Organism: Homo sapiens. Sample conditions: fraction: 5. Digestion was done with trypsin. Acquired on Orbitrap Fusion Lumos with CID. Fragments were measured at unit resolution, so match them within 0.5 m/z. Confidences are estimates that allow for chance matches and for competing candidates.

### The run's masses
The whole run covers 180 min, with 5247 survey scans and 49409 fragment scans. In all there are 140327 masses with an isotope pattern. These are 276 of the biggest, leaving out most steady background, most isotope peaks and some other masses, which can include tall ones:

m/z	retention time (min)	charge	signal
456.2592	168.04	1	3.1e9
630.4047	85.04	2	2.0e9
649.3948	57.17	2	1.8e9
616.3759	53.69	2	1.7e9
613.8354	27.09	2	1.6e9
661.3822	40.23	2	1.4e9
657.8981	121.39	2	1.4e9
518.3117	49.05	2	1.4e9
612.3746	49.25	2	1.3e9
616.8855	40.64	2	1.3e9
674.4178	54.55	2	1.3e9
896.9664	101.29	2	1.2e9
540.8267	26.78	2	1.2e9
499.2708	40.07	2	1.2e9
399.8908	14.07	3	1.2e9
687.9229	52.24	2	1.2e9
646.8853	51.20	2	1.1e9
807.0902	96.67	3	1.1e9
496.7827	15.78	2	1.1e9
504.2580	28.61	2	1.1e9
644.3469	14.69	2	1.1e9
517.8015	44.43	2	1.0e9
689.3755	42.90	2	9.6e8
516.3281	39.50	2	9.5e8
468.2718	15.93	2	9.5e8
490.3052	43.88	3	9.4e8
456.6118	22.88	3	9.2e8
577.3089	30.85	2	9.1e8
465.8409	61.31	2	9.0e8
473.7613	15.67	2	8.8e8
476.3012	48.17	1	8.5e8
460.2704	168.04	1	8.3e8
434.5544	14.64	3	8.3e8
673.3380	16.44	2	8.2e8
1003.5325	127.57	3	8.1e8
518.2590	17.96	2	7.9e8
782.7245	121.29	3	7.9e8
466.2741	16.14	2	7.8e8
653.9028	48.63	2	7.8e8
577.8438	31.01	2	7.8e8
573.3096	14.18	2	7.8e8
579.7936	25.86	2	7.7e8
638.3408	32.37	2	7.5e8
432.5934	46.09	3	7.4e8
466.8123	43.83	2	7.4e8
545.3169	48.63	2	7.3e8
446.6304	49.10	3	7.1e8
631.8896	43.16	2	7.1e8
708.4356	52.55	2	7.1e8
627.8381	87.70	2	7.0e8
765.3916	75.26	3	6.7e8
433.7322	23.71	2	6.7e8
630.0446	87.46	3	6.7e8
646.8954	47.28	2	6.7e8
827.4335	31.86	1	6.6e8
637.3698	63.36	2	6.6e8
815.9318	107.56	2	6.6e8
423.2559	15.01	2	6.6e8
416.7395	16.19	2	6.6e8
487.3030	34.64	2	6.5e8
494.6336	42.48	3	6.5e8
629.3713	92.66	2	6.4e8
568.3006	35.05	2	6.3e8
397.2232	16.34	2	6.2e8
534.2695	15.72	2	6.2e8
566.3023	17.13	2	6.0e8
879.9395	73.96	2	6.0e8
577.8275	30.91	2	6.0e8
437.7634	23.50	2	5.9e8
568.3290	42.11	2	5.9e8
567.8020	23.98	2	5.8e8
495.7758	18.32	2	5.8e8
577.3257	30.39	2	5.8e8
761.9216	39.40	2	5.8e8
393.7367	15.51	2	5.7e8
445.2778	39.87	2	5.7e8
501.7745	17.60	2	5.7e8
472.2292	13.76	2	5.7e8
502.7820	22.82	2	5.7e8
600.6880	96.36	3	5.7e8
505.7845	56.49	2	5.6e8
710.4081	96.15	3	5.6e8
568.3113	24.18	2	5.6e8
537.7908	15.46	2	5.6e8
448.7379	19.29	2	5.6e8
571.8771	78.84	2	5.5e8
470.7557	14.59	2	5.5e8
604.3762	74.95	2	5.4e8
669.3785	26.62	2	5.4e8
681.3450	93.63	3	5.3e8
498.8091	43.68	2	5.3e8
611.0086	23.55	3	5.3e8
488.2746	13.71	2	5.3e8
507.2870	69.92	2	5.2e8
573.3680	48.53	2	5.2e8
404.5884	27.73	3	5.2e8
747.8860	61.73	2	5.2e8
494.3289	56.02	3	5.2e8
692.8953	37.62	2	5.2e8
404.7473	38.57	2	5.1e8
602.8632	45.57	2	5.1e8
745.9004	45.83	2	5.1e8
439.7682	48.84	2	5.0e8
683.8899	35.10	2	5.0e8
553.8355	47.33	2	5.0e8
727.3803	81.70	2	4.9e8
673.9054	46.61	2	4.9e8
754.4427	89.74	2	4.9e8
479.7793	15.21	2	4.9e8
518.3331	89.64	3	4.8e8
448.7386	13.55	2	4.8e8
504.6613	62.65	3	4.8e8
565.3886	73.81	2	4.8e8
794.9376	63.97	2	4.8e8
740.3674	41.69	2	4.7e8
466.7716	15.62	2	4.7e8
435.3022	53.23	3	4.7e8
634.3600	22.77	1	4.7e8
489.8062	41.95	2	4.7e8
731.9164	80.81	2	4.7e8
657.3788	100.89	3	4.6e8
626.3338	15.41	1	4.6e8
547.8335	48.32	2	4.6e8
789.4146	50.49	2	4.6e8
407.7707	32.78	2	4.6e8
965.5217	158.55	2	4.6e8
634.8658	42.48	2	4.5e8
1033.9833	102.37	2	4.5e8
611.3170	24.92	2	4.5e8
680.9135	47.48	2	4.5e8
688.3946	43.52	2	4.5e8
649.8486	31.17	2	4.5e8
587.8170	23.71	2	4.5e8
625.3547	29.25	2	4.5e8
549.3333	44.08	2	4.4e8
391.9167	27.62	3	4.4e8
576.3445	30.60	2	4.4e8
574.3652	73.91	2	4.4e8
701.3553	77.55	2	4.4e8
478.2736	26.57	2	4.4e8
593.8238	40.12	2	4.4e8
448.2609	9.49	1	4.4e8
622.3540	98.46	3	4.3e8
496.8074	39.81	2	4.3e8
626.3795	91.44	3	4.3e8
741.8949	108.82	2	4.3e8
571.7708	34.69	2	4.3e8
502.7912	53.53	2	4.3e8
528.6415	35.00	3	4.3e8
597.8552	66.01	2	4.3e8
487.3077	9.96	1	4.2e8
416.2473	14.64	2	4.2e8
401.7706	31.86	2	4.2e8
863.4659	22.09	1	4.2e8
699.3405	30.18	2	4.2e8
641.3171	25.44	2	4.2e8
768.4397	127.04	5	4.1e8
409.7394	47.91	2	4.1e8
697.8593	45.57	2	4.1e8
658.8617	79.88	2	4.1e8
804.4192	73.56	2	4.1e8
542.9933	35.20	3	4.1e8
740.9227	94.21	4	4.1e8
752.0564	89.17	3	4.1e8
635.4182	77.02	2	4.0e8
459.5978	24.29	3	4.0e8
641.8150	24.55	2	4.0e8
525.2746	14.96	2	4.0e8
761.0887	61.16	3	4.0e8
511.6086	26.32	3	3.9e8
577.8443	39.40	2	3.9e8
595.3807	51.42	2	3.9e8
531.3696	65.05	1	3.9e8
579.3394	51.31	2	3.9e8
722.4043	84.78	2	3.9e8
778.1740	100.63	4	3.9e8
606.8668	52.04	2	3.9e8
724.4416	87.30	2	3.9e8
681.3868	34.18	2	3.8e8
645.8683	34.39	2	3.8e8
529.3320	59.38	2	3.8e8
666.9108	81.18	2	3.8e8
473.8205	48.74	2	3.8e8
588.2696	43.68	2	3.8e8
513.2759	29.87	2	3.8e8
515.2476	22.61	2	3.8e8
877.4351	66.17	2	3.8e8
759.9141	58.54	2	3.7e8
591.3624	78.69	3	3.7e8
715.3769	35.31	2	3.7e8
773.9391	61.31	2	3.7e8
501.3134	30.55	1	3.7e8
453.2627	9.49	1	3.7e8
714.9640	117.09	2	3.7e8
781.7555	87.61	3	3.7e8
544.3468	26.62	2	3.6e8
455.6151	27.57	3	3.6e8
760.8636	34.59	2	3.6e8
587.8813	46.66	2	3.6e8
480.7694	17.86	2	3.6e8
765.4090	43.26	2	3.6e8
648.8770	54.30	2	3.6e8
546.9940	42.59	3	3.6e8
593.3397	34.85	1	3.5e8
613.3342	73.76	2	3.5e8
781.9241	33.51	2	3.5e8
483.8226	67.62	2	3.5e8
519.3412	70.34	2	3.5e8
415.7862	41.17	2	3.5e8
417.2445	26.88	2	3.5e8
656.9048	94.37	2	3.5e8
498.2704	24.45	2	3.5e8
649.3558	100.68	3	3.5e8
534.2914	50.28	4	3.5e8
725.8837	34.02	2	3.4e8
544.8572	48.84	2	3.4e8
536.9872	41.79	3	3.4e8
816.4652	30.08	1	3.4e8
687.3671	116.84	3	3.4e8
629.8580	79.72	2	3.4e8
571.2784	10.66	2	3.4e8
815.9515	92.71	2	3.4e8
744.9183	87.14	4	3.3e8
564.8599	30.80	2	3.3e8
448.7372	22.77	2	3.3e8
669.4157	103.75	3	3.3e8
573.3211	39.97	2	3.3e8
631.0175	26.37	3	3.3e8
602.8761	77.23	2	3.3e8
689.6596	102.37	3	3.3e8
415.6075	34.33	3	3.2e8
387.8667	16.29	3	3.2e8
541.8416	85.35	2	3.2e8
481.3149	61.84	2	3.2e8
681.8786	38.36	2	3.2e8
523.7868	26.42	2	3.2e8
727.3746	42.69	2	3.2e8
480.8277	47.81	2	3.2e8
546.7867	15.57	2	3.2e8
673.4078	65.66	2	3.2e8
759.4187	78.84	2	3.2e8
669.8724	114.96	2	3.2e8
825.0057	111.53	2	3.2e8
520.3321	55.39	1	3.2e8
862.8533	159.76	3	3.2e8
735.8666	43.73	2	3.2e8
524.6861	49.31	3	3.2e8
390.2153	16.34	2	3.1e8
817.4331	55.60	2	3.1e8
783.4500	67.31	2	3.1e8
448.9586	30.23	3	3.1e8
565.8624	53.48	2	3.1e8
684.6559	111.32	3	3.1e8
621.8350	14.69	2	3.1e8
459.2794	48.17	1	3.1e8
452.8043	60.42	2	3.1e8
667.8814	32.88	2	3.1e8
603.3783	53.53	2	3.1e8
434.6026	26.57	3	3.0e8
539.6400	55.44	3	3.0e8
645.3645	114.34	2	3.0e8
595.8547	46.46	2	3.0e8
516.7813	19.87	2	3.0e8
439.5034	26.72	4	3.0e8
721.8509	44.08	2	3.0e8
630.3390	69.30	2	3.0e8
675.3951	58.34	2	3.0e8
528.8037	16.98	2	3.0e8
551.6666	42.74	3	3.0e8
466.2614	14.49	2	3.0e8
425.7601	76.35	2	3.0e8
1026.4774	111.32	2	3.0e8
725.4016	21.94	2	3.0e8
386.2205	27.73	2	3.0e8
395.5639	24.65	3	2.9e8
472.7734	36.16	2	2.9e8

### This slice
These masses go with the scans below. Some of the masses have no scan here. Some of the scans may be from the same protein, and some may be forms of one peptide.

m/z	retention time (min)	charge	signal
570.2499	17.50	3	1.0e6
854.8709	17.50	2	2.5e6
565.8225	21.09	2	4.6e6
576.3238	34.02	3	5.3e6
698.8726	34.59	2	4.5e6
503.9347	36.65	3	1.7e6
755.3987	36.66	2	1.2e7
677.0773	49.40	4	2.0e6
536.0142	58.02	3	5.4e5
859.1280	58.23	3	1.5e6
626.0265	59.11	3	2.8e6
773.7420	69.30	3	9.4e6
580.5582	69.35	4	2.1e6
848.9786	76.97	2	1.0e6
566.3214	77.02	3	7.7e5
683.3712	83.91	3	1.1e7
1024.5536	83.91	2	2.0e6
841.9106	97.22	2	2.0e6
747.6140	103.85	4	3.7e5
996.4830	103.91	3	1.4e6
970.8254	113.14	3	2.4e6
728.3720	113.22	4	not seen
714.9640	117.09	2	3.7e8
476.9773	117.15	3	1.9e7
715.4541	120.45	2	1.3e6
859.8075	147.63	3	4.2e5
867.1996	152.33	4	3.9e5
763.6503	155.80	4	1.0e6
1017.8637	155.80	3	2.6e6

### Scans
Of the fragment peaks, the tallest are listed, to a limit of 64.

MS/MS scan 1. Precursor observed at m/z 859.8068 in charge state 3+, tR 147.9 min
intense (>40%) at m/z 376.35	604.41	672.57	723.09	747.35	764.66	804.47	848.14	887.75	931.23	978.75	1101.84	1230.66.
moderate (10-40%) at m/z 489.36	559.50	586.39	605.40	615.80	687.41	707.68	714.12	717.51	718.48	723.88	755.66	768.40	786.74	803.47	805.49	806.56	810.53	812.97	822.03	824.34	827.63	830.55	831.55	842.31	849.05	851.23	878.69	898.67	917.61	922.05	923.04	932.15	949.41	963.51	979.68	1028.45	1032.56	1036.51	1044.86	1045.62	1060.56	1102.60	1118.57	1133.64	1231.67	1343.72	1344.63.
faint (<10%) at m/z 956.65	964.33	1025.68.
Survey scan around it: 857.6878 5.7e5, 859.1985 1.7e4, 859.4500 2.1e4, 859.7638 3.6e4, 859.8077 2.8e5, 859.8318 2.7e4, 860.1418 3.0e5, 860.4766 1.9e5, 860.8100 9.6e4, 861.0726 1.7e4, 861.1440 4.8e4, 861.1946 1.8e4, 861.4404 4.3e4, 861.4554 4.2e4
Candidate: (tmt)-IC(cam)LAEDEGLLTTDISIDLK(tmt) - 99%
Fragment matches:
* 376.35 = y1
* 489.36 = y2
* 604.41 = y3
* 717.51 = y4
* 804.47 = y5
* 917.61 = y6
* 1133.64 = y8
* 1118.57 = y18(2+)
* 687.41 = b4
* 1060.56 = b7
* 1230.66 = b9
* 615.80 = b9(2+)
* 1343.72 = b10
* 672.57 = b10(2+)
* 723.09 = b11(2+)
* 887.75 = b14(2+)
* 931.23 = b15(2+)
* 1101.84 = b18(2+)
* 586.39 = y3-18
* 714.12 = b11-18(2+)
* 764.66 = b12-18(2+)
* 822.03 = b13-18(2+)
* 878.69 = b14-18(2+)
* 922.05 = b15-18(2+)
* 978.75 = b16-18(2+)
* 1032.56 = y7 or a7
* 605.40 = y3 M+1
* 718.48 = y4 M+1
* 805.49 = y5 M+1
* 1231.67 = b9 M+1

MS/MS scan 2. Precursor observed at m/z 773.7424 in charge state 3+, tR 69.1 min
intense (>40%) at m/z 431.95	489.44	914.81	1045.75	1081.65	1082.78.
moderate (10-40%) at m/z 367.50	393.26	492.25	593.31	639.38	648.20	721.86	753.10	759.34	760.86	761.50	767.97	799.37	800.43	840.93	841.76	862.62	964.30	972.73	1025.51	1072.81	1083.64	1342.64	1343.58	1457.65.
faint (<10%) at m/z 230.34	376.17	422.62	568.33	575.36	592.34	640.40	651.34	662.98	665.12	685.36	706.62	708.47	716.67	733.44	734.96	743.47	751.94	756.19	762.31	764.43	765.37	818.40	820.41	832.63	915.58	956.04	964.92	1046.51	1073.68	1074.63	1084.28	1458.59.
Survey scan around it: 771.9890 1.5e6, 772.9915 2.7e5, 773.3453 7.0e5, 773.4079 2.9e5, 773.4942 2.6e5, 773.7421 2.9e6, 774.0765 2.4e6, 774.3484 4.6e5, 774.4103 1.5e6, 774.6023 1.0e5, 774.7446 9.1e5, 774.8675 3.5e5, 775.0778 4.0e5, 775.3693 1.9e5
Candidate: (tmt)-YVFC(cam)PETTDDEK(tmt)K(tmt) - 99%
Fragment matches:
* 376.17 = y1
* 733.44 = y2
* 367.50 = y2(2+)
* 862.62 = y3
* 431.95 = y3(2+)
* 489.44 = y4(2+)
* 648.20 = y7(2+)
* 760.86 = y9(2+)
* 840.93 = y10(2+)
* 914.81 = y11(2+)
* 964.30 = y12(2+)
* 393.26 = b1
* 492.25 = b2
* 639.38 = b3
* 799.37 = b4
* 1025.51 = b6
* 1342.64 = b9
* 1457.65 = b10
* 972.73 = b12(2+)
* 751.94 = y9-18(2+)
* 662.98 = b9-18(2+)
* 767.97 = precursor-18(3+)
* 640.40 = b3 M+1
* 1343.58 = b9 M+1
* 1458.59 = b10 M+1

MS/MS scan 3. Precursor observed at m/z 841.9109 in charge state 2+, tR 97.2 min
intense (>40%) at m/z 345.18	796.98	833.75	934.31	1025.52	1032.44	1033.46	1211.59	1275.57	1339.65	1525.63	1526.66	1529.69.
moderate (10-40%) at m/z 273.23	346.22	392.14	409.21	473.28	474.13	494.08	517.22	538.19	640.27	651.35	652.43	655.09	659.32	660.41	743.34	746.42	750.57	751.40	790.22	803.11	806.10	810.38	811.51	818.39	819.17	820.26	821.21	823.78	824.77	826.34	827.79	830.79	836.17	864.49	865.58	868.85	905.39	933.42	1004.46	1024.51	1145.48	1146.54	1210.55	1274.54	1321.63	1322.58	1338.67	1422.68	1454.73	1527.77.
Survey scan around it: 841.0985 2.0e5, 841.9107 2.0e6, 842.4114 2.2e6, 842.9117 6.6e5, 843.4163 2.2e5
Candidate: (tmt)-DQWC(cam)NVLEFSR - 99%
Fragment matches:
* 409.21 = y3
* 538.19 = y4
* 651.35 = y5
* 864.49 = y7
* 1024.51 = y8
* 1210.55 = y9
* 1338.67 = y10
* 345.18 = b1
* 473.28 = b2
* 659.32 = b3
* 933.42 = b5
* 1032.44 = b6
* 1145.48 = b7
* 1274.54 = b8
* 392.14 = y3-17
* 1321.63 = y10-17
* 905.39 = a5
* 1004.46 = a6
* 865.58 = y7 M+1
* 1322.58 = y10-17 M+1

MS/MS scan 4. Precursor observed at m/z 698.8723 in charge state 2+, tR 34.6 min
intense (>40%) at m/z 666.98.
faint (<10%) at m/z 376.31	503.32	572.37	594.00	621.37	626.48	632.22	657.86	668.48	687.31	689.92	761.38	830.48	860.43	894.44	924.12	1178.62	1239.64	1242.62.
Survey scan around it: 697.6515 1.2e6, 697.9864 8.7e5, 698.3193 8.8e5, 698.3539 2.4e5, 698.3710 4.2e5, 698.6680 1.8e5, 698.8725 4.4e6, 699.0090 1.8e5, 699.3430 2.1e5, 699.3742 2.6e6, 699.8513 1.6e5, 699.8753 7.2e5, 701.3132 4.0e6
Candidate: (tmt)-TGDEEM(ox)LK(tmt) - 90%
Fragment matches:
* 376.31 = y1
* 894.44 = y5
* 503.32 = b3
* 761.38 = b5
* 689.92 = precursor-18(2+)

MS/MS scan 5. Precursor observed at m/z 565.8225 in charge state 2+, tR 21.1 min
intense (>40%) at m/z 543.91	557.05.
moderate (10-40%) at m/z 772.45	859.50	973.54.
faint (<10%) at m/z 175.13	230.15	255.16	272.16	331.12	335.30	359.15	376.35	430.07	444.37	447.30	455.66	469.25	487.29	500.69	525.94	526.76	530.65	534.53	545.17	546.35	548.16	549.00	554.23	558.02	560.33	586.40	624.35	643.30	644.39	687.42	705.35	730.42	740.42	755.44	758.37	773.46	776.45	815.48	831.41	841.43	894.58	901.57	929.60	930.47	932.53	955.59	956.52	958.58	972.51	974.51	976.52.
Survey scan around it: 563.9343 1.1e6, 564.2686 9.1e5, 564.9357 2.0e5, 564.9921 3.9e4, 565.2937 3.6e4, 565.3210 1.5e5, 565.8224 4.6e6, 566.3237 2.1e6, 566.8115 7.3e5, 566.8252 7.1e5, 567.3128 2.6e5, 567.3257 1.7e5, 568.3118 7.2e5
Candidate: (tmt)-EQVTATPR - 99%
Fragment matches:
* 175.13 = y1
* 272.16 = y2
* 444.37 = y4
* 644.39 = y6
* 772.45 = y7
* 359.15 = b1
* 487.29 = b2
* 586.40 = b3
* 687.42 = b4
* 758.37 = b5
* 859.50 = b6
* 956.52 = b7
* 255.16 = y2-17
* 755.44 = y7-17
* 740.42 = b5-18
* 841.43 = b6-18
* 557.05 = precursor-18(2+)
* 773.46 = y7 M+1

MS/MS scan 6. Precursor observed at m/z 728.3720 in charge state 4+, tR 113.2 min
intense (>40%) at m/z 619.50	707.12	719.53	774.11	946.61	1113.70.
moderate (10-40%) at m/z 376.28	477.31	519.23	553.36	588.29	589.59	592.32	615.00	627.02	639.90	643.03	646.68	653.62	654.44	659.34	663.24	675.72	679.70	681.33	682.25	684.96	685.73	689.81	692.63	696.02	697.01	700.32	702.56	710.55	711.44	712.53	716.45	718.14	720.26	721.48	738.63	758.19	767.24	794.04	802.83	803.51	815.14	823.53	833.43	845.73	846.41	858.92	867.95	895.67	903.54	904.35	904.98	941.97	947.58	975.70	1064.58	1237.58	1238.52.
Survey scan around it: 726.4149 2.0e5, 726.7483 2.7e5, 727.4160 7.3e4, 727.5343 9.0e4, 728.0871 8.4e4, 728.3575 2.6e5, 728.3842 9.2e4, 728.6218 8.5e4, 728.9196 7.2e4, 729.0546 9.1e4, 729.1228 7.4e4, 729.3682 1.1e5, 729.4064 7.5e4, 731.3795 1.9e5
Candidate: (tmt)-EEYEGNLLEAGLELERDEDTK(tmt) - 90%
Fragment matches:
* 376.28 = y1
* 477.31 = y2
* 592.32 = y3
* 721.48 = y4
* 1064.58 = b7
* 689.81 = b10(2+)
* 718.14 = b11(2+)
* 895.67 = b14(2+)

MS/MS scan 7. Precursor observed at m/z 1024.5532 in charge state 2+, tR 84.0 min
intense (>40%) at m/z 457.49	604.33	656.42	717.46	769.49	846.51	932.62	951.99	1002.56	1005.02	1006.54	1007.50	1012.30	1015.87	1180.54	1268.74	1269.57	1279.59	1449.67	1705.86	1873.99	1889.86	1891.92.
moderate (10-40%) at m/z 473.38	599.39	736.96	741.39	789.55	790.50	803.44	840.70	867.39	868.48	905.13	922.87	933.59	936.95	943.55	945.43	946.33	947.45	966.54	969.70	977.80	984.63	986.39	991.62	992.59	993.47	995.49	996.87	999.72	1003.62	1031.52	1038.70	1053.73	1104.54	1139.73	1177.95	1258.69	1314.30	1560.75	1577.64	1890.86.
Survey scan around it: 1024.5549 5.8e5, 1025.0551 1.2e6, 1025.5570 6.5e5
Candidate: (tmt)-LQQGIVTSTTQQMIDR - 99%
Fragment matches:
* 992.59 = y8
* 1180.54 = y10
* 1279.59 = y11
* 1449.67 = y13
* 789.55 = y14(2+)
* 1705.86 = y15
* 599.39 = b3
* 656.42 = b4
* 769.49 = b5
* 868.48 = b6
* 969.70 = b7
* 1258.69 = b10
* 1873.99 = b15
* 1560.75 = y14-17
* 1038.70 = b8-18
* 1139.73 = b9-18
* 741.39 = a5
* 1015.87 = precursor-18(2+)

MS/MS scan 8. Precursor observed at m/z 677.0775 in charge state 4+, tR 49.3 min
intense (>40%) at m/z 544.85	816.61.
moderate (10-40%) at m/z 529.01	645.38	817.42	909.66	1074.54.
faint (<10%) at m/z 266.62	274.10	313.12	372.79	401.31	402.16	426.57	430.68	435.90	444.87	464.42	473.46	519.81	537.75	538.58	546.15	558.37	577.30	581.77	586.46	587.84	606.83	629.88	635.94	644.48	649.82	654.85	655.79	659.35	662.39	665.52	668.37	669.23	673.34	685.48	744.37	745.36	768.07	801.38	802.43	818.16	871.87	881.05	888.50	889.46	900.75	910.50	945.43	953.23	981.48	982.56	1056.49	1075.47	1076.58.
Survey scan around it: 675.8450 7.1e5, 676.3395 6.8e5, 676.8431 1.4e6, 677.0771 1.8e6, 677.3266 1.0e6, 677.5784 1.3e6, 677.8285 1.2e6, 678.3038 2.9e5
Candidate: (tmt)-GASLDAGSGEPPMDYHEDDK(tmt)R - 99%
Fragment matches:
* 768.07 = y10(2+)
* 816.61 = y11(2+)
* 544.85 = y11(3+)
* 881.05 = y12(2+)
* 909.66 = y13(2+)
* 981.48 = y15(2+)
* 801.38 = b7
* 888.50 = b8
* 945.43 = b9
* 537.75 = b10(2+)
* 1056.49 = b10-18
* 529.01 = b10-18(2+)
* 645.38 = a5
* 1074.54 = b10 or y17(2+)
* 802.43 = b7 M+1
* 889.46 = b8 M+1

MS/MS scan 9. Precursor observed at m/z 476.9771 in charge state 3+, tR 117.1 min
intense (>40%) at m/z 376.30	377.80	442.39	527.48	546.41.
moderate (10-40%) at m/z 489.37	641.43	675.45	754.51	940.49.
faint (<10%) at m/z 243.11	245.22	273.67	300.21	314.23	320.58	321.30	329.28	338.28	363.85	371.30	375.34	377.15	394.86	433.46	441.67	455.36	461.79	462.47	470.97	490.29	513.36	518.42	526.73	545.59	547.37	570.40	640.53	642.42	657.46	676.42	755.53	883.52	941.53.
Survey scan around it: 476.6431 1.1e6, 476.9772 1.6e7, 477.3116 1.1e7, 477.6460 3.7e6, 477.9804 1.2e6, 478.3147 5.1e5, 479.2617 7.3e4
Candidate: (tmt)-VLQALEGLK(tmt) - 99%
Fragment matches:
* 376.30 = y1
* 489.37 = y2
* 546.41 = y3
* 675.45 = y4
* 338.28 = y4(2+)
* 394.86 = y5(2+)
* 329.28 = b1
* 570.40 = b3
* 641.43 = b4
* 321.30 = b4(2+)
* 754.51 = b5
* 377.80 = b5(2+)
* 883.52 = b6
* 940.49 = b7
* 527.48 = b8(2+)
* 657.46 = y4-18
* 518.42 = b8-18(2+)
* 442.39 = b2 or b6(2+)
* 377.15 = y1 M+1
* 490.29 = y2 M+1
* 547.37 = y3 M+1
* 642.42 = b4 M+1
* 676.42 = y4 M+1
* 755.53 = b5 M+1
* 941.53 = b7 M+1

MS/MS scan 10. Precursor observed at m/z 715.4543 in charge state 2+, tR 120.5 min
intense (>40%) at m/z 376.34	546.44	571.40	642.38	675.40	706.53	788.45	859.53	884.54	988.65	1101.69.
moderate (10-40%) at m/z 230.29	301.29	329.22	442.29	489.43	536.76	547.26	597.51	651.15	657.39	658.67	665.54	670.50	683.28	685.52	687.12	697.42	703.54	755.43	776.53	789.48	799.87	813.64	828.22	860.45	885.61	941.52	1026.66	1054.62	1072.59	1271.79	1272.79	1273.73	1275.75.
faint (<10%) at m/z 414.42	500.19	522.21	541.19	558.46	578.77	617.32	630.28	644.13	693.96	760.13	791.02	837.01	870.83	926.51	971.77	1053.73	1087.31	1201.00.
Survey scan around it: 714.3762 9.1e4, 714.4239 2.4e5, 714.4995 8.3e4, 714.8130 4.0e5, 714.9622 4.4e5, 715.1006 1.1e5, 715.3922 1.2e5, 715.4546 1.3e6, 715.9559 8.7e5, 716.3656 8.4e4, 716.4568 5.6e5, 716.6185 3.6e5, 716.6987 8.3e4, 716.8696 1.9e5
Against scan 9, the neutral mass is about 0.98 Da heavier. The peaks in common include that scan's b1, y1, y2, y3 and y4.
Candidate: (tmt)-VLQ(deam)ALEGLK(tmt) - 99%
Fragment matches:
* 376.34 = y1
* 489.43 = y2
* 546.44 = y3
* 675.40 = y4
* 788.45 = y5
* 859.53 = y6
* 988.65 = y7
* 1101.69 = y8
* 329.22 = b1
* 442.29 = b2
* 571.40 = b3
* 642.38 = b4
* 755.43 = b5
* 884.54 = b6
* 941.52 = b7
* 1054.62 = b8
* 657.39 = y4-18
* 301.29 = a1
* 414.42 = a2
* 1026.66 = a8
* 706.53 = precursor-18(2+)
* 547.26 = y3 M+1
* 789.48 = y5 M+1
* 860.45 = y6 M+1
* 885.61 = b6 M+1

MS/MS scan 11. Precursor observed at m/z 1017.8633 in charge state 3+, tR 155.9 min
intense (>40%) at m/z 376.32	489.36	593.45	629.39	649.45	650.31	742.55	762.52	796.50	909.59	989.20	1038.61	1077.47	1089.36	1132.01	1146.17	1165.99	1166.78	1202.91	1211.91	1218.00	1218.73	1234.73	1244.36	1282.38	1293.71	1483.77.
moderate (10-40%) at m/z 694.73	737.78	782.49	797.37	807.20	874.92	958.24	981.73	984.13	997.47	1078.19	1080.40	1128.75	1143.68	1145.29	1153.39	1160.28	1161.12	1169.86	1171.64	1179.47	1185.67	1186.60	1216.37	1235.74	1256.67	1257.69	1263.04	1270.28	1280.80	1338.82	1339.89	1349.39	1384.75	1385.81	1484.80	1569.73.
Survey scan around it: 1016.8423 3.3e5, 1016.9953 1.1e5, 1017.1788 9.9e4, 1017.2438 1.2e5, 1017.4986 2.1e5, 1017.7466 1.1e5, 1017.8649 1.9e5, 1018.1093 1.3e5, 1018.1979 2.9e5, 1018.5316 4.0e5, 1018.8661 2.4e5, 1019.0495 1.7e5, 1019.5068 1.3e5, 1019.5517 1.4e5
Candidate: (tmt)-IQDPLIEFAQVC(cam)SSDEDILC(cam)LK(tmt) - 99%
Fragment matches:
* 376.32 = y1
* 489.36 = y2
* 649.45 = y3
* 762.52 = y4
* 1234.73 = y8
* 1128.75 = y17(2+)
* 796.50 = b5
* 1038.61 = b7
* 1185.67 = b8
* 1256.67 = b9
* 1384.75 = b10
* 1483.77 = b11
* 742.55 = b11(2+)
* 1089.36 = b17(2+)
* 1282.38 = b20(2+)
* 1338.82 = b21(2+)
* 958.24 = b15-18(2+)
* 909.59 = b6 or b14(2+)
* 650.31 = y3 M+1
* 797.37 = b5 M+1
* 1186.60 = b8 M+1
* 1235.74 = y8 M+1
* 1385.81 = b10 M+1
* 1484.80 = b11 M+1

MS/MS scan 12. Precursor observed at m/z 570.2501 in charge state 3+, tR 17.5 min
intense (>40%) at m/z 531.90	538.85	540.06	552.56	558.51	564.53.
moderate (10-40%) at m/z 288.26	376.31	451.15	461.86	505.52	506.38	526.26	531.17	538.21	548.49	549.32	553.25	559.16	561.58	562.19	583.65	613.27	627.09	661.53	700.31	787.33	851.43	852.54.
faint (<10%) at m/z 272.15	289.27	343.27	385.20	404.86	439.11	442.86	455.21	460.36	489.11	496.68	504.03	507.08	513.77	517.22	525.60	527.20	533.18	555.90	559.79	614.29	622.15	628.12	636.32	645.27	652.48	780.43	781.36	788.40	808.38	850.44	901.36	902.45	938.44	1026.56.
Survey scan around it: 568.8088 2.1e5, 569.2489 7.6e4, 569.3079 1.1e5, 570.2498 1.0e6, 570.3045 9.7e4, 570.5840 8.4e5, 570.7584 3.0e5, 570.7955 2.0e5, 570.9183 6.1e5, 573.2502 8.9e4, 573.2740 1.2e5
Candidate: (tmt)-GSPSSYNSSSSS(ph)PR - 90%; (tmt)-GSPSSYNSSSS(ph)SPR - 10%
The peaks do not settle the modification site.
Fragment matches under the best match:
* 272.15 = y2
* 439.11 = y3
* 526.26 = y4
* 613.27 = y5
* 700.31 = y6
* 787.33 = y7
* 901.36 = y8
* 451.15 = y8(2+)
* 558.51 = b4
* 645.27 = b5
* 808.38 = b6
* 404.86 = b6(2+)
* 461.86 = b7(2+)
* 505.52 = b8(2+)
* 564.53 = precursor-18(3+)
* 614.29 = y5 M+1
* 788.40 = y7 M+1

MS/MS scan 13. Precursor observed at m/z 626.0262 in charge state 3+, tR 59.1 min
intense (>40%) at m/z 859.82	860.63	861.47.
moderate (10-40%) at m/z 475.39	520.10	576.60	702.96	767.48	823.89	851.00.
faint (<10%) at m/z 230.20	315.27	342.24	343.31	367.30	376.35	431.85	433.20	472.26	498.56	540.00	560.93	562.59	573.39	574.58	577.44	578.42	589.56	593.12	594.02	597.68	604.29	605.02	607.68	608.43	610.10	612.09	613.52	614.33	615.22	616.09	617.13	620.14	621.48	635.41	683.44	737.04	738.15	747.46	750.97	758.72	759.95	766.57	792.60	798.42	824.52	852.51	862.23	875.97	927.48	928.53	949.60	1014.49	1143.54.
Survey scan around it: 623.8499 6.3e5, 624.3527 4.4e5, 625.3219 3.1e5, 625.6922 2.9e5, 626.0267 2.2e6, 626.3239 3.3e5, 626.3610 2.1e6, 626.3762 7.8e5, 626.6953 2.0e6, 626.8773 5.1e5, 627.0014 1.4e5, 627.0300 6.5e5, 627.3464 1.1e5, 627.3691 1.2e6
Candidate: (tmt)-LEYYESEK(tmt)K(tmt) - 99%
Fragment matches:
* 376.35 = y1
* 367.30 = y2(2+)
* 431.85 = y3(2+)
* 949.60 = y4
* 475.39 = y4(2+)
* 540.00 = y5(2+)
* 621.48 = y6(2+)
* 702.96 = y7(2+)
* 767.48 = y8(2+)
* 343.31 = b1
* 472.26 = b2
* 635.41 = b3
* 798.42 = b4
* 927.48 = b5
* 1014.49 = b6
* 1143.54 = b7
* 750.97 = b8(2+)
* 617.13 = b3-18
* 315.27 = a1
* 928.53 = b5 M+1

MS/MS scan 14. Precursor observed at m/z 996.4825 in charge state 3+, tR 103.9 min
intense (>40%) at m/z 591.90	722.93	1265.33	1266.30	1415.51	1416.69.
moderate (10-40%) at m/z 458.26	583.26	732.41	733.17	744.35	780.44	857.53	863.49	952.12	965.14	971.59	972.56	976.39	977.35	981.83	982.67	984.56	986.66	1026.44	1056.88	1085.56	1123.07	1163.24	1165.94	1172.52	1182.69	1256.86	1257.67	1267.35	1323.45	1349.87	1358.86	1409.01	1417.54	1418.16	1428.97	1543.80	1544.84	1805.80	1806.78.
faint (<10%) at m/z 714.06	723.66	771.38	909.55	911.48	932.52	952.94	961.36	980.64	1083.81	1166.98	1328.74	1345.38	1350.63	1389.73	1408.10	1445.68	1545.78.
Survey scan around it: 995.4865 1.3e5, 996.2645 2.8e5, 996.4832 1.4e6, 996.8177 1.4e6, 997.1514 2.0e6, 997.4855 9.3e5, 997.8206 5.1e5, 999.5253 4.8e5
Candidate: (tmt)-LDAQSLNLSQEDFDRYMSGQTSPR - 99%
Fragment matches:
* 732.41 = y7
* 863.49 = y8
* 1026.44 = y9
* 1182.69 = y10
* 591.90 = y10(2+)
* 722.93 = y12(2+)
* 780.44 = y13(2+)
* 1165.94 = y20(2+)
* 1323.45 = y23(2+)
* 458.26 = b2
* 744.35 = b5
* 857.53 = b6
* 971.59 = b7
* 1543.80 = b12
* 1805.80 = b14
* 981.83 = b15(2+)
* 1172.52 = b18(2+)
* 1358.86 = b22(2+)
* 972.56 = b15-18(2+)
* 1163.24 = b18-18(2+)
* 1544.84 = b12 M+1
* 1806.78 = b14 M+1

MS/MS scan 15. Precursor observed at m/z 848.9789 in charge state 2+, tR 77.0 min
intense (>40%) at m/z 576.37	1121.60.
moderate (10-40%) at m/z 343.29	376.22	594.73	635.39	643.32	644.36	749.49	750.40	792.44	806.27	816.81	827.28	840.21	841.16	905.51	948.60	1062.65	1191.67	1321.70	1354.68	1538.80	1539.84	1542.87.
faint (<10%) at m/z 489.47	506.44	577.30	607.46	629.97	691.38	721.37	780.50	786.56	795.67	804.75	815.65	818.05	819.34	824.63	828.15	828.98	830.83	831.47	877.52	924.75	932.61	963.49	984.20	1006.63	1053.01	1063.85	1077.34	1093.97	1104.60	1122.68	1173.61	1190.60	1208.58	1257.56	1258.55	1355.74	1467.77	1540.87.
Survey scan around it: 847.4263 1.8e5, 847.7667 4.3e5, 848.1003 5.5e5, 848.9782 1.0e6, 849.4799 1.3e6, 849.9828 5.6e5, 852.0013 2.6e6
Candidate: (tmt)-LYENGVTDSLK(tmt) - 99%
Fragment matches:
* 376.22 = y1
* 489.47 = y2
* 576.37 = y3
* 691.38 = y4
* 792.44 = y5
* 948.60 = y7
* 1062.65 = y8
* 1191.67 = y9
* 1354.68 = y10
* 343.29 = b1
* 506.44 = b2
* 635.39 = b3
* 749.49 = b4
* 905.51 = b6
* 1006.63 = b7
* 1121.60 = b8
* 1208.58 = b9
* 1321.70 = b10
* 1173.61 = y9-18
* 1104.60 = b8-17
* 1190.60 = b9-18
* 607.46 = a3
* 721.37 = a4
* 877.52 = a6
* 840.21 = precursor-18(2+)
* 577.30 = y3 M+1
* 1122.68 = b8 M+1
* 1355.74 = y10 M+1

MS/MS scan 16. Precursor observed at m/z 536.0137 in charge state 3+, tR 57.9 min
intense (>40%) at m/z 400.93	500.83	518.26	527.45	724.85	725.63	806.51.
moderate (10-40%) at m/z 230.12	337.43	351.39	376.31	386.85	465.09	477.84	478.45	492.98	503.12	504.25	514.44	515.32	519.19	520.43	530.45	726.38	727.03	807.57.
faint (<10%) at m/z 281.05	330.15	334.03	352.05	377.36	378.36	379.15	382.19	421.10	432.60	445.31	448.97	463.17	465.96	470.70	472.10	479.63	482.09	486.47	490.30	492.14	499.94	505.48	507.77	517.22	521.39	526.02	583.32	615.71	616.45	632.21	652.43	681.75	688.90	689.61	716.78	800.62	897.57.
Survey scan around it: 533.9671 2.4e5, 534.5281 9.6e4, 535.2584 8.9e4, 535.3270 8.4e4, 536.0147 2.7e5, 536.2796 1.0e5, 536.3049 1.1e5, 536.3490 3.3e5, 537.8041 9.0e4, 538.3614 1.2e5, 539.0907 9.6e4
Candidate: (tmt)-NK(tmt)VPGLYK(tmt) - 95%
Fragment matches:
* 376.31 = y1
* 652.43 = y3
* 806.51 = y5
* 351.39 = b2(2+)
* 800.62 = b3
* 400.93 = b3(2+)
* 897.57 = b4
* 477.84 = b5(2+)
* 615.71 = b7(2+)
* 377.36 = y1 M+1

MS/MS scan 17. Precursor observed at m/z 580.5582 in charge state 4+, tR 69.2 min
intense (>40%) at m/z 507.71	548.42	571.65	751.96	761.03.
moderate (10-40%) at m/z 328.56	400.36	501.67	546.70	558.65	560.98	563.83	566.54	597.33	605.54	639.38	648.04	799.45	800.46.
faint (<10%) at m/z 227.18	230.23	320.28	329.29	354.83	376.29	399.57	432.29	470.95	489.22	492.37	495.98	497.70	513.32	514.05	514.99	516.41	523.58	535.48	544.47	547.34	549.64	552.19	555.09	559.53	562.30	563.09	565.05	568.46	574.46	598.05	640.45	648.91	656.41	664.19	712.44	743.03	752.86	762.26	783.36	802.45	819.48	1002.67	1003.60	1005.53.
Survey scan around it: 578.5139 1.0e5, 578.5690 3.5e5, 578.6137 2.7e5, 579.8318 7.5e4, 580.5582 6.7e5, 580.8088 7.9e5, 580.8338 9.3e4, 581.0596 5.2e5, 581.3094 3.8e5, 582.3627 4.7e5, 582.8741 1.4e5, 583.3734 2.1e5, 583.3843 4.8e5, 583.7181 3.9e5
Same neutral mass as scan 2, at another charge and at about the same time. Shared peaks include that scan's b2, b3, b4, y1, y4(2+), y7(2+) and y9(2+).
Candidate: (tmt)-YVFC(cam)PETTDDEK(tmt)K(tmt) - 99%
Fragment matches:
* 376.29 = y1
* 489.22 = y4(2+)
* 597.33 = y6(2+)
* 648.04 = y7(2+)
* 712.44 = y8(2+)
* 761.03 = y9(2+)
* 507.71 = y9(3+)
* 560.98 = y10(3+)
* 492.37 = b2
* 639.38 = b3
* 320.28 = b3(2+)
* 799.45 = b4
* 400.36 = b4(2+)
* 513.32 = b6(2+)
* 563.83 = b7(2+)
* 751.96 = y9-18(2+)
* 605.54 = b8-18(2+)
* 555.09 = b7-18(2+) or y10-18(3+)
* 640.45 = b3 M+1
* 800.46 = b4 M+1

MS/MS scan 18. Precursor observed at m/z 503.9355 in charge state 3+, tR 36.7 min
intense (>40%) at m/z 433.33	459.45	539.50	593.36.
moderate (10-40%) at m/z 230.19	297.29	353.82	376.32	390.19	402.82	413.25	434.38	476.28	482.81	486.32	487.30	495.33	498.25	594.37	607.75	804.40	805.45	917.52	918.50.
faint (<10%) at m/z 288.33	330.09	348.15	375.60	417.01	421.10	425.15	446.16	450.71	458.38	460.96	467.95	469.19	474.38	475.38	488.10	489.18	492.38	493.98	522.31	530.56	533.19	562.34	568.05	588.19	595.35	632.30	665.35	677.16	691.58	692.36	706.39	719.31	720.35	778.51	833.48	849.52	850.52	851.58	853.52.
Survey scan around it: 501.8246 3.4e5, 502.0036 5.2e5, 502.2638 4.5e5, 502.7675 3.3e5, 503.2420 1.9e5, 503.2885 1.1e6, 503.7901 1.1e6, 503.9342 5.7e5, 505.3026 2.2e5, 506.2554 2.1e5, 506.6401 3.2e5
Candidate: (tmt)-C(cam)ATGNALC(cam)GK(tmt) - 99%
Fragment matches:
* 376.32 = y1
* 433.33 = y2
* 593.36 = y3
* 297.29 = y3(2+)
* 706.39 = y4
* 353.82 = y4(2+)
* 390.19 = b1
* 562.34 = b3
* 804.40 = b6
* 402.82 = b6(2+)
* 917.52 = b7
* 459.45 = b7(2+)
* 539.50 = b8(2+)
* 498.25 = precursor-18(3+)
* 434.38 = y2 M+1
* 594.37 = y3 M+1
* 805.45 = b6 M+1
* 918.50 = b7 M+1

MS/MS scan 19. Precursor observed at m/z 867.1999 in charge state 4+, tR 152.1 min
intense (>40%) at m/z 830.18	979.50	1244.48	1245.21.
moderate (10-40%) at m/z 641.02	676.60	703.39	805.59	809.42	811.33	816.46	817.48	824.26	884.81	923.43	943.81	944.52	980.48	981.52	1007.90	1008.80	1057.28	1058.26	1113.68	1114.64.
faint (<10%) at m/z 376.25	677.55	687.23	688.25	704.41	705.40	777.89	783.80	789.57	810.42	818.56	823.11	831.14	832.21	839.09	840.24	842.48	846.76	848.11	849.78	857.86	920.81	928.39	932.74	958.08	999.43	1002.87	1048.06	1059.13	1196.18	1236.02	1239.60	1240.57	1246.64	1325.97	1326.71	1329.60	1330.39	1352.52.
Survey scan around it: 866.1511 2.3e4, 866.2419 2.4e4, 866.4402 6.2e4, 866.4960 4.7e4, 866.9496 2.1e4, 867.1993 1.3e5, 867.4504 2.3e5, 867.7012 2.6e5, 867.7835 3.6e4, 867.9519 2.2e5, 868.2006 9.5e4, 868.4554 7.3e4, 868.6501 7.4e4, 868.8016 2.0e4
Candidate: (tmt)-MVNELYPYIVEFEEEAK(tmt)NPGLETHR - 99%
Fragment matches:
* 809.42 = y7
* 923.43 = y8
* 641.02 = y9(2+)
* 676.60 = y10(2+)
* 805.59 = y12(2+)
* 943.81 = y14(2+)
* 1007.90 = y15(2+)
* 705.40 = y16(3+)
* 1244.48 = y19(2+)
* 830.18 = y19(3+)
* 1325.97 = y20(2+)
* 703.39 = b4
* 816.46 = b5
* 979.50 = b6
* 1239.60 = b8
* 1058.26 = b15(2+)
* 1329.60 = b18(2+)
* 704.41 = b4 M+1
* 810.42 = y7 M+1
* 817.48 = b5 M+1
* 980.48 = b6 M+1
* 1240.57 = b8 M+1

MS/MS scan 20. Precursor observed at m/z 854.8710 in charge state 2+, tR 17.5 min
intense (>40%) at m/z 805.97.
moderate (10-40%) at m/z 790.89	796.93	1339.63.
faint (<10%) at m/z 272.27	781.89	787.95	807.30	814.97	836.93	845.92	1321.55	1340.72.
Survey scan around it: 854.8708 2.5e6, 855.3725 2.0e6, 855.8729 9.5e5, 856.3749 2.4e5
Candidate: (tmt)-GSPSSYNSSSSS(ph)PR - 15%; (tmt)-GS(ph)PSSYNSSSSSPR - 15%; (tmt)-GSPSS(ph)YNSSSSSPR - 5%; something else - 65%
The peaks do not settle the modification site.
Fragment matches under the best match:
* 272.27 = y2
* 1339.63 = b12-98
* 805.97 = precursor-98(2+)
* 845.92 = precursor-18(2+)
* 1340.72 = b12-98 M+1

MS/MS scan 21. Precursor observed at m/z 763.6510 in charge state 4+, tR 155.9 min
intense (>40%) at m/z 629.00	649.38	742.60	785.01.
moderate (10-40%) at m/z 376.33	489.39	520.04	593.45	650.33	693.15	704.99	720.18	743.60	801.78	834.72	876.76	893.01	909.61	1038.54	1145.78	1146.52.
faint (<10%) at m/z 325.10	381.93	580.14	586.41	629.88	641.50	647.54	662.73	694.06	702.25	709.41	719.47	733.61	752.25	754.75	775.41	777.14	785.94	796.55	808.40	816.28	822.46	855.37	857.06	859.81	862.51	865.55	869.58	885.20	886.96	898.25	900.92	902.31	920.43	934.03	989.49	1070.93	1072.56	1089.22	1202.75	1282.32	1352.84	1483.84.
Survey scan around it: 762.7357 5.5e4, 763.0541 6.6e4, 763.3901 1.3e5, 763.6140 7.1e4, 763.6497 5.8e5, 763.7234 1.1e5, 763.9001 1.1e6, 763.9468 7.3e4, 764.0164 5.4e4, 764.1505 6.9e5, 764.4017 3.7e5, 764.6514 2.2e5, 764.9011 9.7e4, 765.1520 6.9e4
The same neutral mass as scan 11, at another charge and at about the same time. Recurring here: scan 11's b5, b7, b11, b11(2+), b17(2+), y1, y2 and y3.
Candidate: (tmt)-IQDPLIEFAQVC(cam)SSDEDILC(cam)LK(tmt) - 99%
Fragment matches:
* 376.33 = y1
* 489.39 = y2
* 649.38 = y3
* 381.93 = y4(2+)
* 704.99 = y10(2+)
* 785.01 = y11(2+)
* 834.72 = y12(2+)
* 934.03 = y14(2+)
* 586.41 = b3
* 796.55 = b5
* 909.61 = b6
* 1038.54 = b7
* 520.04 = b7(2+)
* 593.45 = b8(2+)
* 629.00 = b9(2+)
* 693.15 = b10(2+)
* 1483.84 = b11
* 742.60 = b11(2+)
* 822.46 = b12(2+)
* 1089.22 = b17(2+)
* 1145.78 = b18(2+)
* 733.61 = b11-18(2+)
* 857.06 = b13-18(2+)
* 650.33 = y3 M+1

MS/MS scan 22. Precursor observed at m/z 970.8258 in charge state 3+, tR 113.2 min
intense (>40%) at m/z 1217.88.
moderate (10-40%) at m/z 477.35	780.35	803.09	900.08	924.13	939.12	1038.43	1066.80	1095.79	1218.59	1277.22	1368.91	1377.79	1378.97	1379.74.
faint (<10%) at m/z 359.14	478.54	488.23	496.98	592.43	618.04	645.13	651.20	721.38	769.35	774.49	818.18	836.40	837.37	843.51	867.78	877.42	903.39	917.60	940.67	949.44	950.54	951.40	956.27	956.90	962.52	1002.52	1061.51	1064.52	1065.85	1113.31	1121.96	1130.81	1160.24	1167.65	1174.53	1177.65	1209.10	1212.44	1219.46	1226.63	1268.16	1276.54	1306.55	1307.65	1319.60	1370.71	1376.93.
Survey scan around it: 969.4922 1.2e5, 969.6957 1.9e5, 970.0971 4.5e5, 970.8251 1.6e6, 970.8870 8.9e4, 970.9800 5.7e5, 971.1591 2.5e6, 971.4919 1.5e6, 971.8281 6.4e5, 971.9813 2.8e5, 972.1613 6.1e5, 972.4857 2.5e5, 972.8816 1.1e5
Same neutral mass as scan 6, at another charge and at about the same time. The peaks in common include that scan's b7, y2, y3 and y4.
Candidate: (tmt)-EEYEGNLLEAGLELERDEDTK(tmt) - 99%
Fragment matches:
* 477.35 = y2
* 592.43 = y3
* 721.38 = y4
* 836.40 = y5
* 803.09 = y12(2+)
* 924.13 = y14(2+)
* 1065.85 = y17(2+)
* 1130.81 = y18(2+)
* 1212.44 = y19(2+)
* 359.14 = b1
* 488.23 = b2
* 651.20 = b3
* 780.35 = b4
* 951.40 = b6
* 1064.52 = b7
* 1177.65 = b8
* 1306.55 = b9
* 1377.79 = b10
* 774.49 = b12(2+)
* 1038.43 = b16(2+)
* 1095.79 = b17(2+)
* 1160.24 = b18(2+)
* 1217.88 = b19(2+)
* 478.54 = y2 M+1
* 1307.65 = b9 M+1
* 1378.97 = b10 M+1

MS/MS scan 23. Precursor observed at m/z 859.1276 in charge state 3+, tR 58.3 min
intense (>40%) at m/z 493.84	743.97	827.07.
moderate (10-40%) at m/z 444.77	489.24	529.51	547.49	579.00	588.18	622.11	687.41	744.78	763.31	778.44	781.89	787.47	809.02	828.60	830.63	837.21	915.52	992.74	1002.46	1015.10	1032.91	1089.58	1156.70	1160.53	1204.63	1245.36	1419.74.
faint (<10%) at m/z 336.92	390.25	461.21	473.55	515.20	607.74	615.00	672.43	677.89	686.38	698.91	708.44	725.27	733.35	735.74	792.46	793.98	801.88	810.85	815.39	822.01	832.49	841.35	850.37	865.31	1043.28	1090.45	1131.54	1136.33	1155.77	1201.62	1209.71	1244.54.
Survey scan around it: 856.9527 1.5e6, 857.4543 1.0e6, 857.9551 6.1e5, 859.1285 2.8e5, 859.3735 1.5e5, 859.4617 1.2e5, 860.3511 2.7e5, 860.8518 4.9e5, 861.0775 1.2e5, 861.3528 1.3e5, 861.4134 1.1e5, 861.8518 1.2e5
Candidate: (tmt)-K(tmt)LGNDAVSQDSSSPALSGVER - 99%
Fragment matches:
* 828.60 = y8
* 915.52 = y9
* 1002.46 = y10
* 1089.58 = y11
* 1204.63 = y12
* 1419.74 = y14
* 493.84 = b5(2+)
* 529.51 = b6(2+)
* 1156.70 = b7
* 579.00 = b7(2+)
* 686.38 = b9(2+)
* 743.97 = b10(2+)
* 787.47 = b11(2+)
* 1015.10 = b16(2+)
* 1201.62 = b20(2+)
* 778.44 = b11-18(2+)
* 822.01 = b12-18(2+)
* 1090.45 = y11 M+1

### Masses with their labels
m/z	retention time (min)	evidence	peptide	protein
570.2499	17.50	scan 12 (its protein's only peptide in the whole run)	(tmt)-GSPSSYNSSSSS(ph)PR (site uncertain)	EPN3 (rests on one peptide)
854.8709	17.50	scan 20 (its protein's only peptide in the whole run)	(tmt)-GSPSSYNSSSSS(ph)PR (only a guess)	EPN3, if the peptide is right (rests on one peptide)
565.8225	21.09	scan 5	(tmt)-EQVTATPR	CKAP2L
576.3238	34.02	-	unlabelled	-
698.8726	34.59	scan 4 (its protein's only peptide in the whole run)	(tmt)-TGDEEM(ox)LK(tmt)	TCEAL4 (rests on one peptide)
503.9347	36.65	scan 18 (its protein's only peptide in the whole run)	(tmt)-C(cam)ATGNALC(cam)GK(tmt)	ADAM9 (rests on one peptide)
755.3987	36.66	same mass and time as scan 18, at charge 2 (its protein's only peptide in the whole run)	(tmt)-C(cam)ATGNALC(cam)GK(tmt)	ADAM9 (rests on one peptide)
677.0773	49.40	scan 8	(tmt)-GASLDAGSGEPPMDYHEDDK(tmt)R	ANO1
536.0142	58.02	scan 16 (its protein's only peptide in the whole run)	(tmt)-NK(tmt)VPGLYK(tmt)	EXO1 (rests on one peptide)
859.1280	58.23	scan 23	(tmt)-K(tmt)LGNDAVSQDSSSPALSGVER	CARMIL1
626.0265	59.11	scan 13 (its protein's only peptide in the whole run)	(tmt)-LEYYESEK(tmt)K(tmt)	IRS2 (rests on one peptide)
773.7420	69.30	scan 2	(tmt)-YVFC(cam)PETTDDEK(tmt)K(tmt)	RABGEF1
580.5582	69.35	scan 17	(tmt)-YVFC(cam)PETTDDEK(tmt)K(tmt)	RABGEF1
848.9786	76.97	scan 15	(tmt)-LYENGVTDSLK(tmt)	CYP20A1
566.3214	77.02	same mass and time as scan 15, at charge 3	(tmt)-LYENGVTDSLK(tmt)	CYP20A1
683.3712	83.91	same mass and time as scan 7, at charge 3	(tmt)-LQQGIVTSTTQQMIDR	CARMIL1
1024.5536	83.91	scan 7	(tmt)-LQQGIVTSTTQQMIDR	CARMIL1
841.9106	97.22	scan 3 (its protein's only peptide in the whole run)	(tmt)-DQWC(cam)NVLEFSR	DCUN1D4 (rests on one peptide)
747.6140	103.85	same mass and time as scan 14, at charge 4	(tmt)-LDAQSLNLSQEDFDRYMSGQTSPR	RABGEF1
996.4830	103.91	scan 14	(tmt)-LDAQSLNLSQEDFDRYMSGQTSPR	RABGEF1
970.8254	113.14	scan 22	(tmt)-EEYEGNLLEAGLELERDEDTK(tmt)	ANO1
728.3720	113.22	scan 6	(tmt)-EEYEGNLLEAGLELERDEDTK(tmt)	ANO1
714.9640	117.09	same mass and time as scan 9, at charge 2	(tmt)-VLQALEGLK(tmt)	RPS19
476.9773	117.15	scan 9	(tmt)-VLQALEGLK(tmt)	RPS19
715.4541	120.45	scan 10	(tmt)-VLQ(deam)ALEGLK(tmt)	RPS19
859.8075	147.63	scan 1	(tmt)-IC(cam)LAEDEGLLTTDISIDLK(tmt)	SUPT6H
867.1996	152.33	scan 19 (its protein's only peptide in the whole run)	(tmt)-MVNELYPYIVEFEEEAK(tmt)NPGLETHR	APTX (rests on one peptide)
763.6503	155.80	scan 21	(tmt)-IQDPLIEFAQVC(cam)SSDEDILC(cam)LK(tmt)	SUPT6H
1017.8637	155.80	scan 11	(tmt)-IQDPLIEFAQVC(cam)SSDEDILC(cam)LK(tmt)	SUPT6H

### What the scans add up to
- Scans 1, 11 and 21: 2 peptides of Transcription elongation factor SPT6 (SUPT6H, Q7KZ85). These scans cover residues 656-674 and 920-941 of its 1726 residues.
- Scans 2, 14 and 17: 2 peptides of Rab5 GDP/GTP exchange factor (RABGEF1, Q9UJ41). These scans cover residues 222-234 and 369-392 of its 491 residues.
- Scans 6, 8 and 22: 2 peptides of Anoctamin-1 (ANO1, Q5XXA6). These scans cover residues 105-125 and 129-149 of its 986 residues.
- Scans 7 and 23: 2 peptides of F-actin-uncapping protein LRRC16A (CARMIL1, Q5VZK9). These scans cover residues 678-693 and 1185-1205 of its 1371 residues.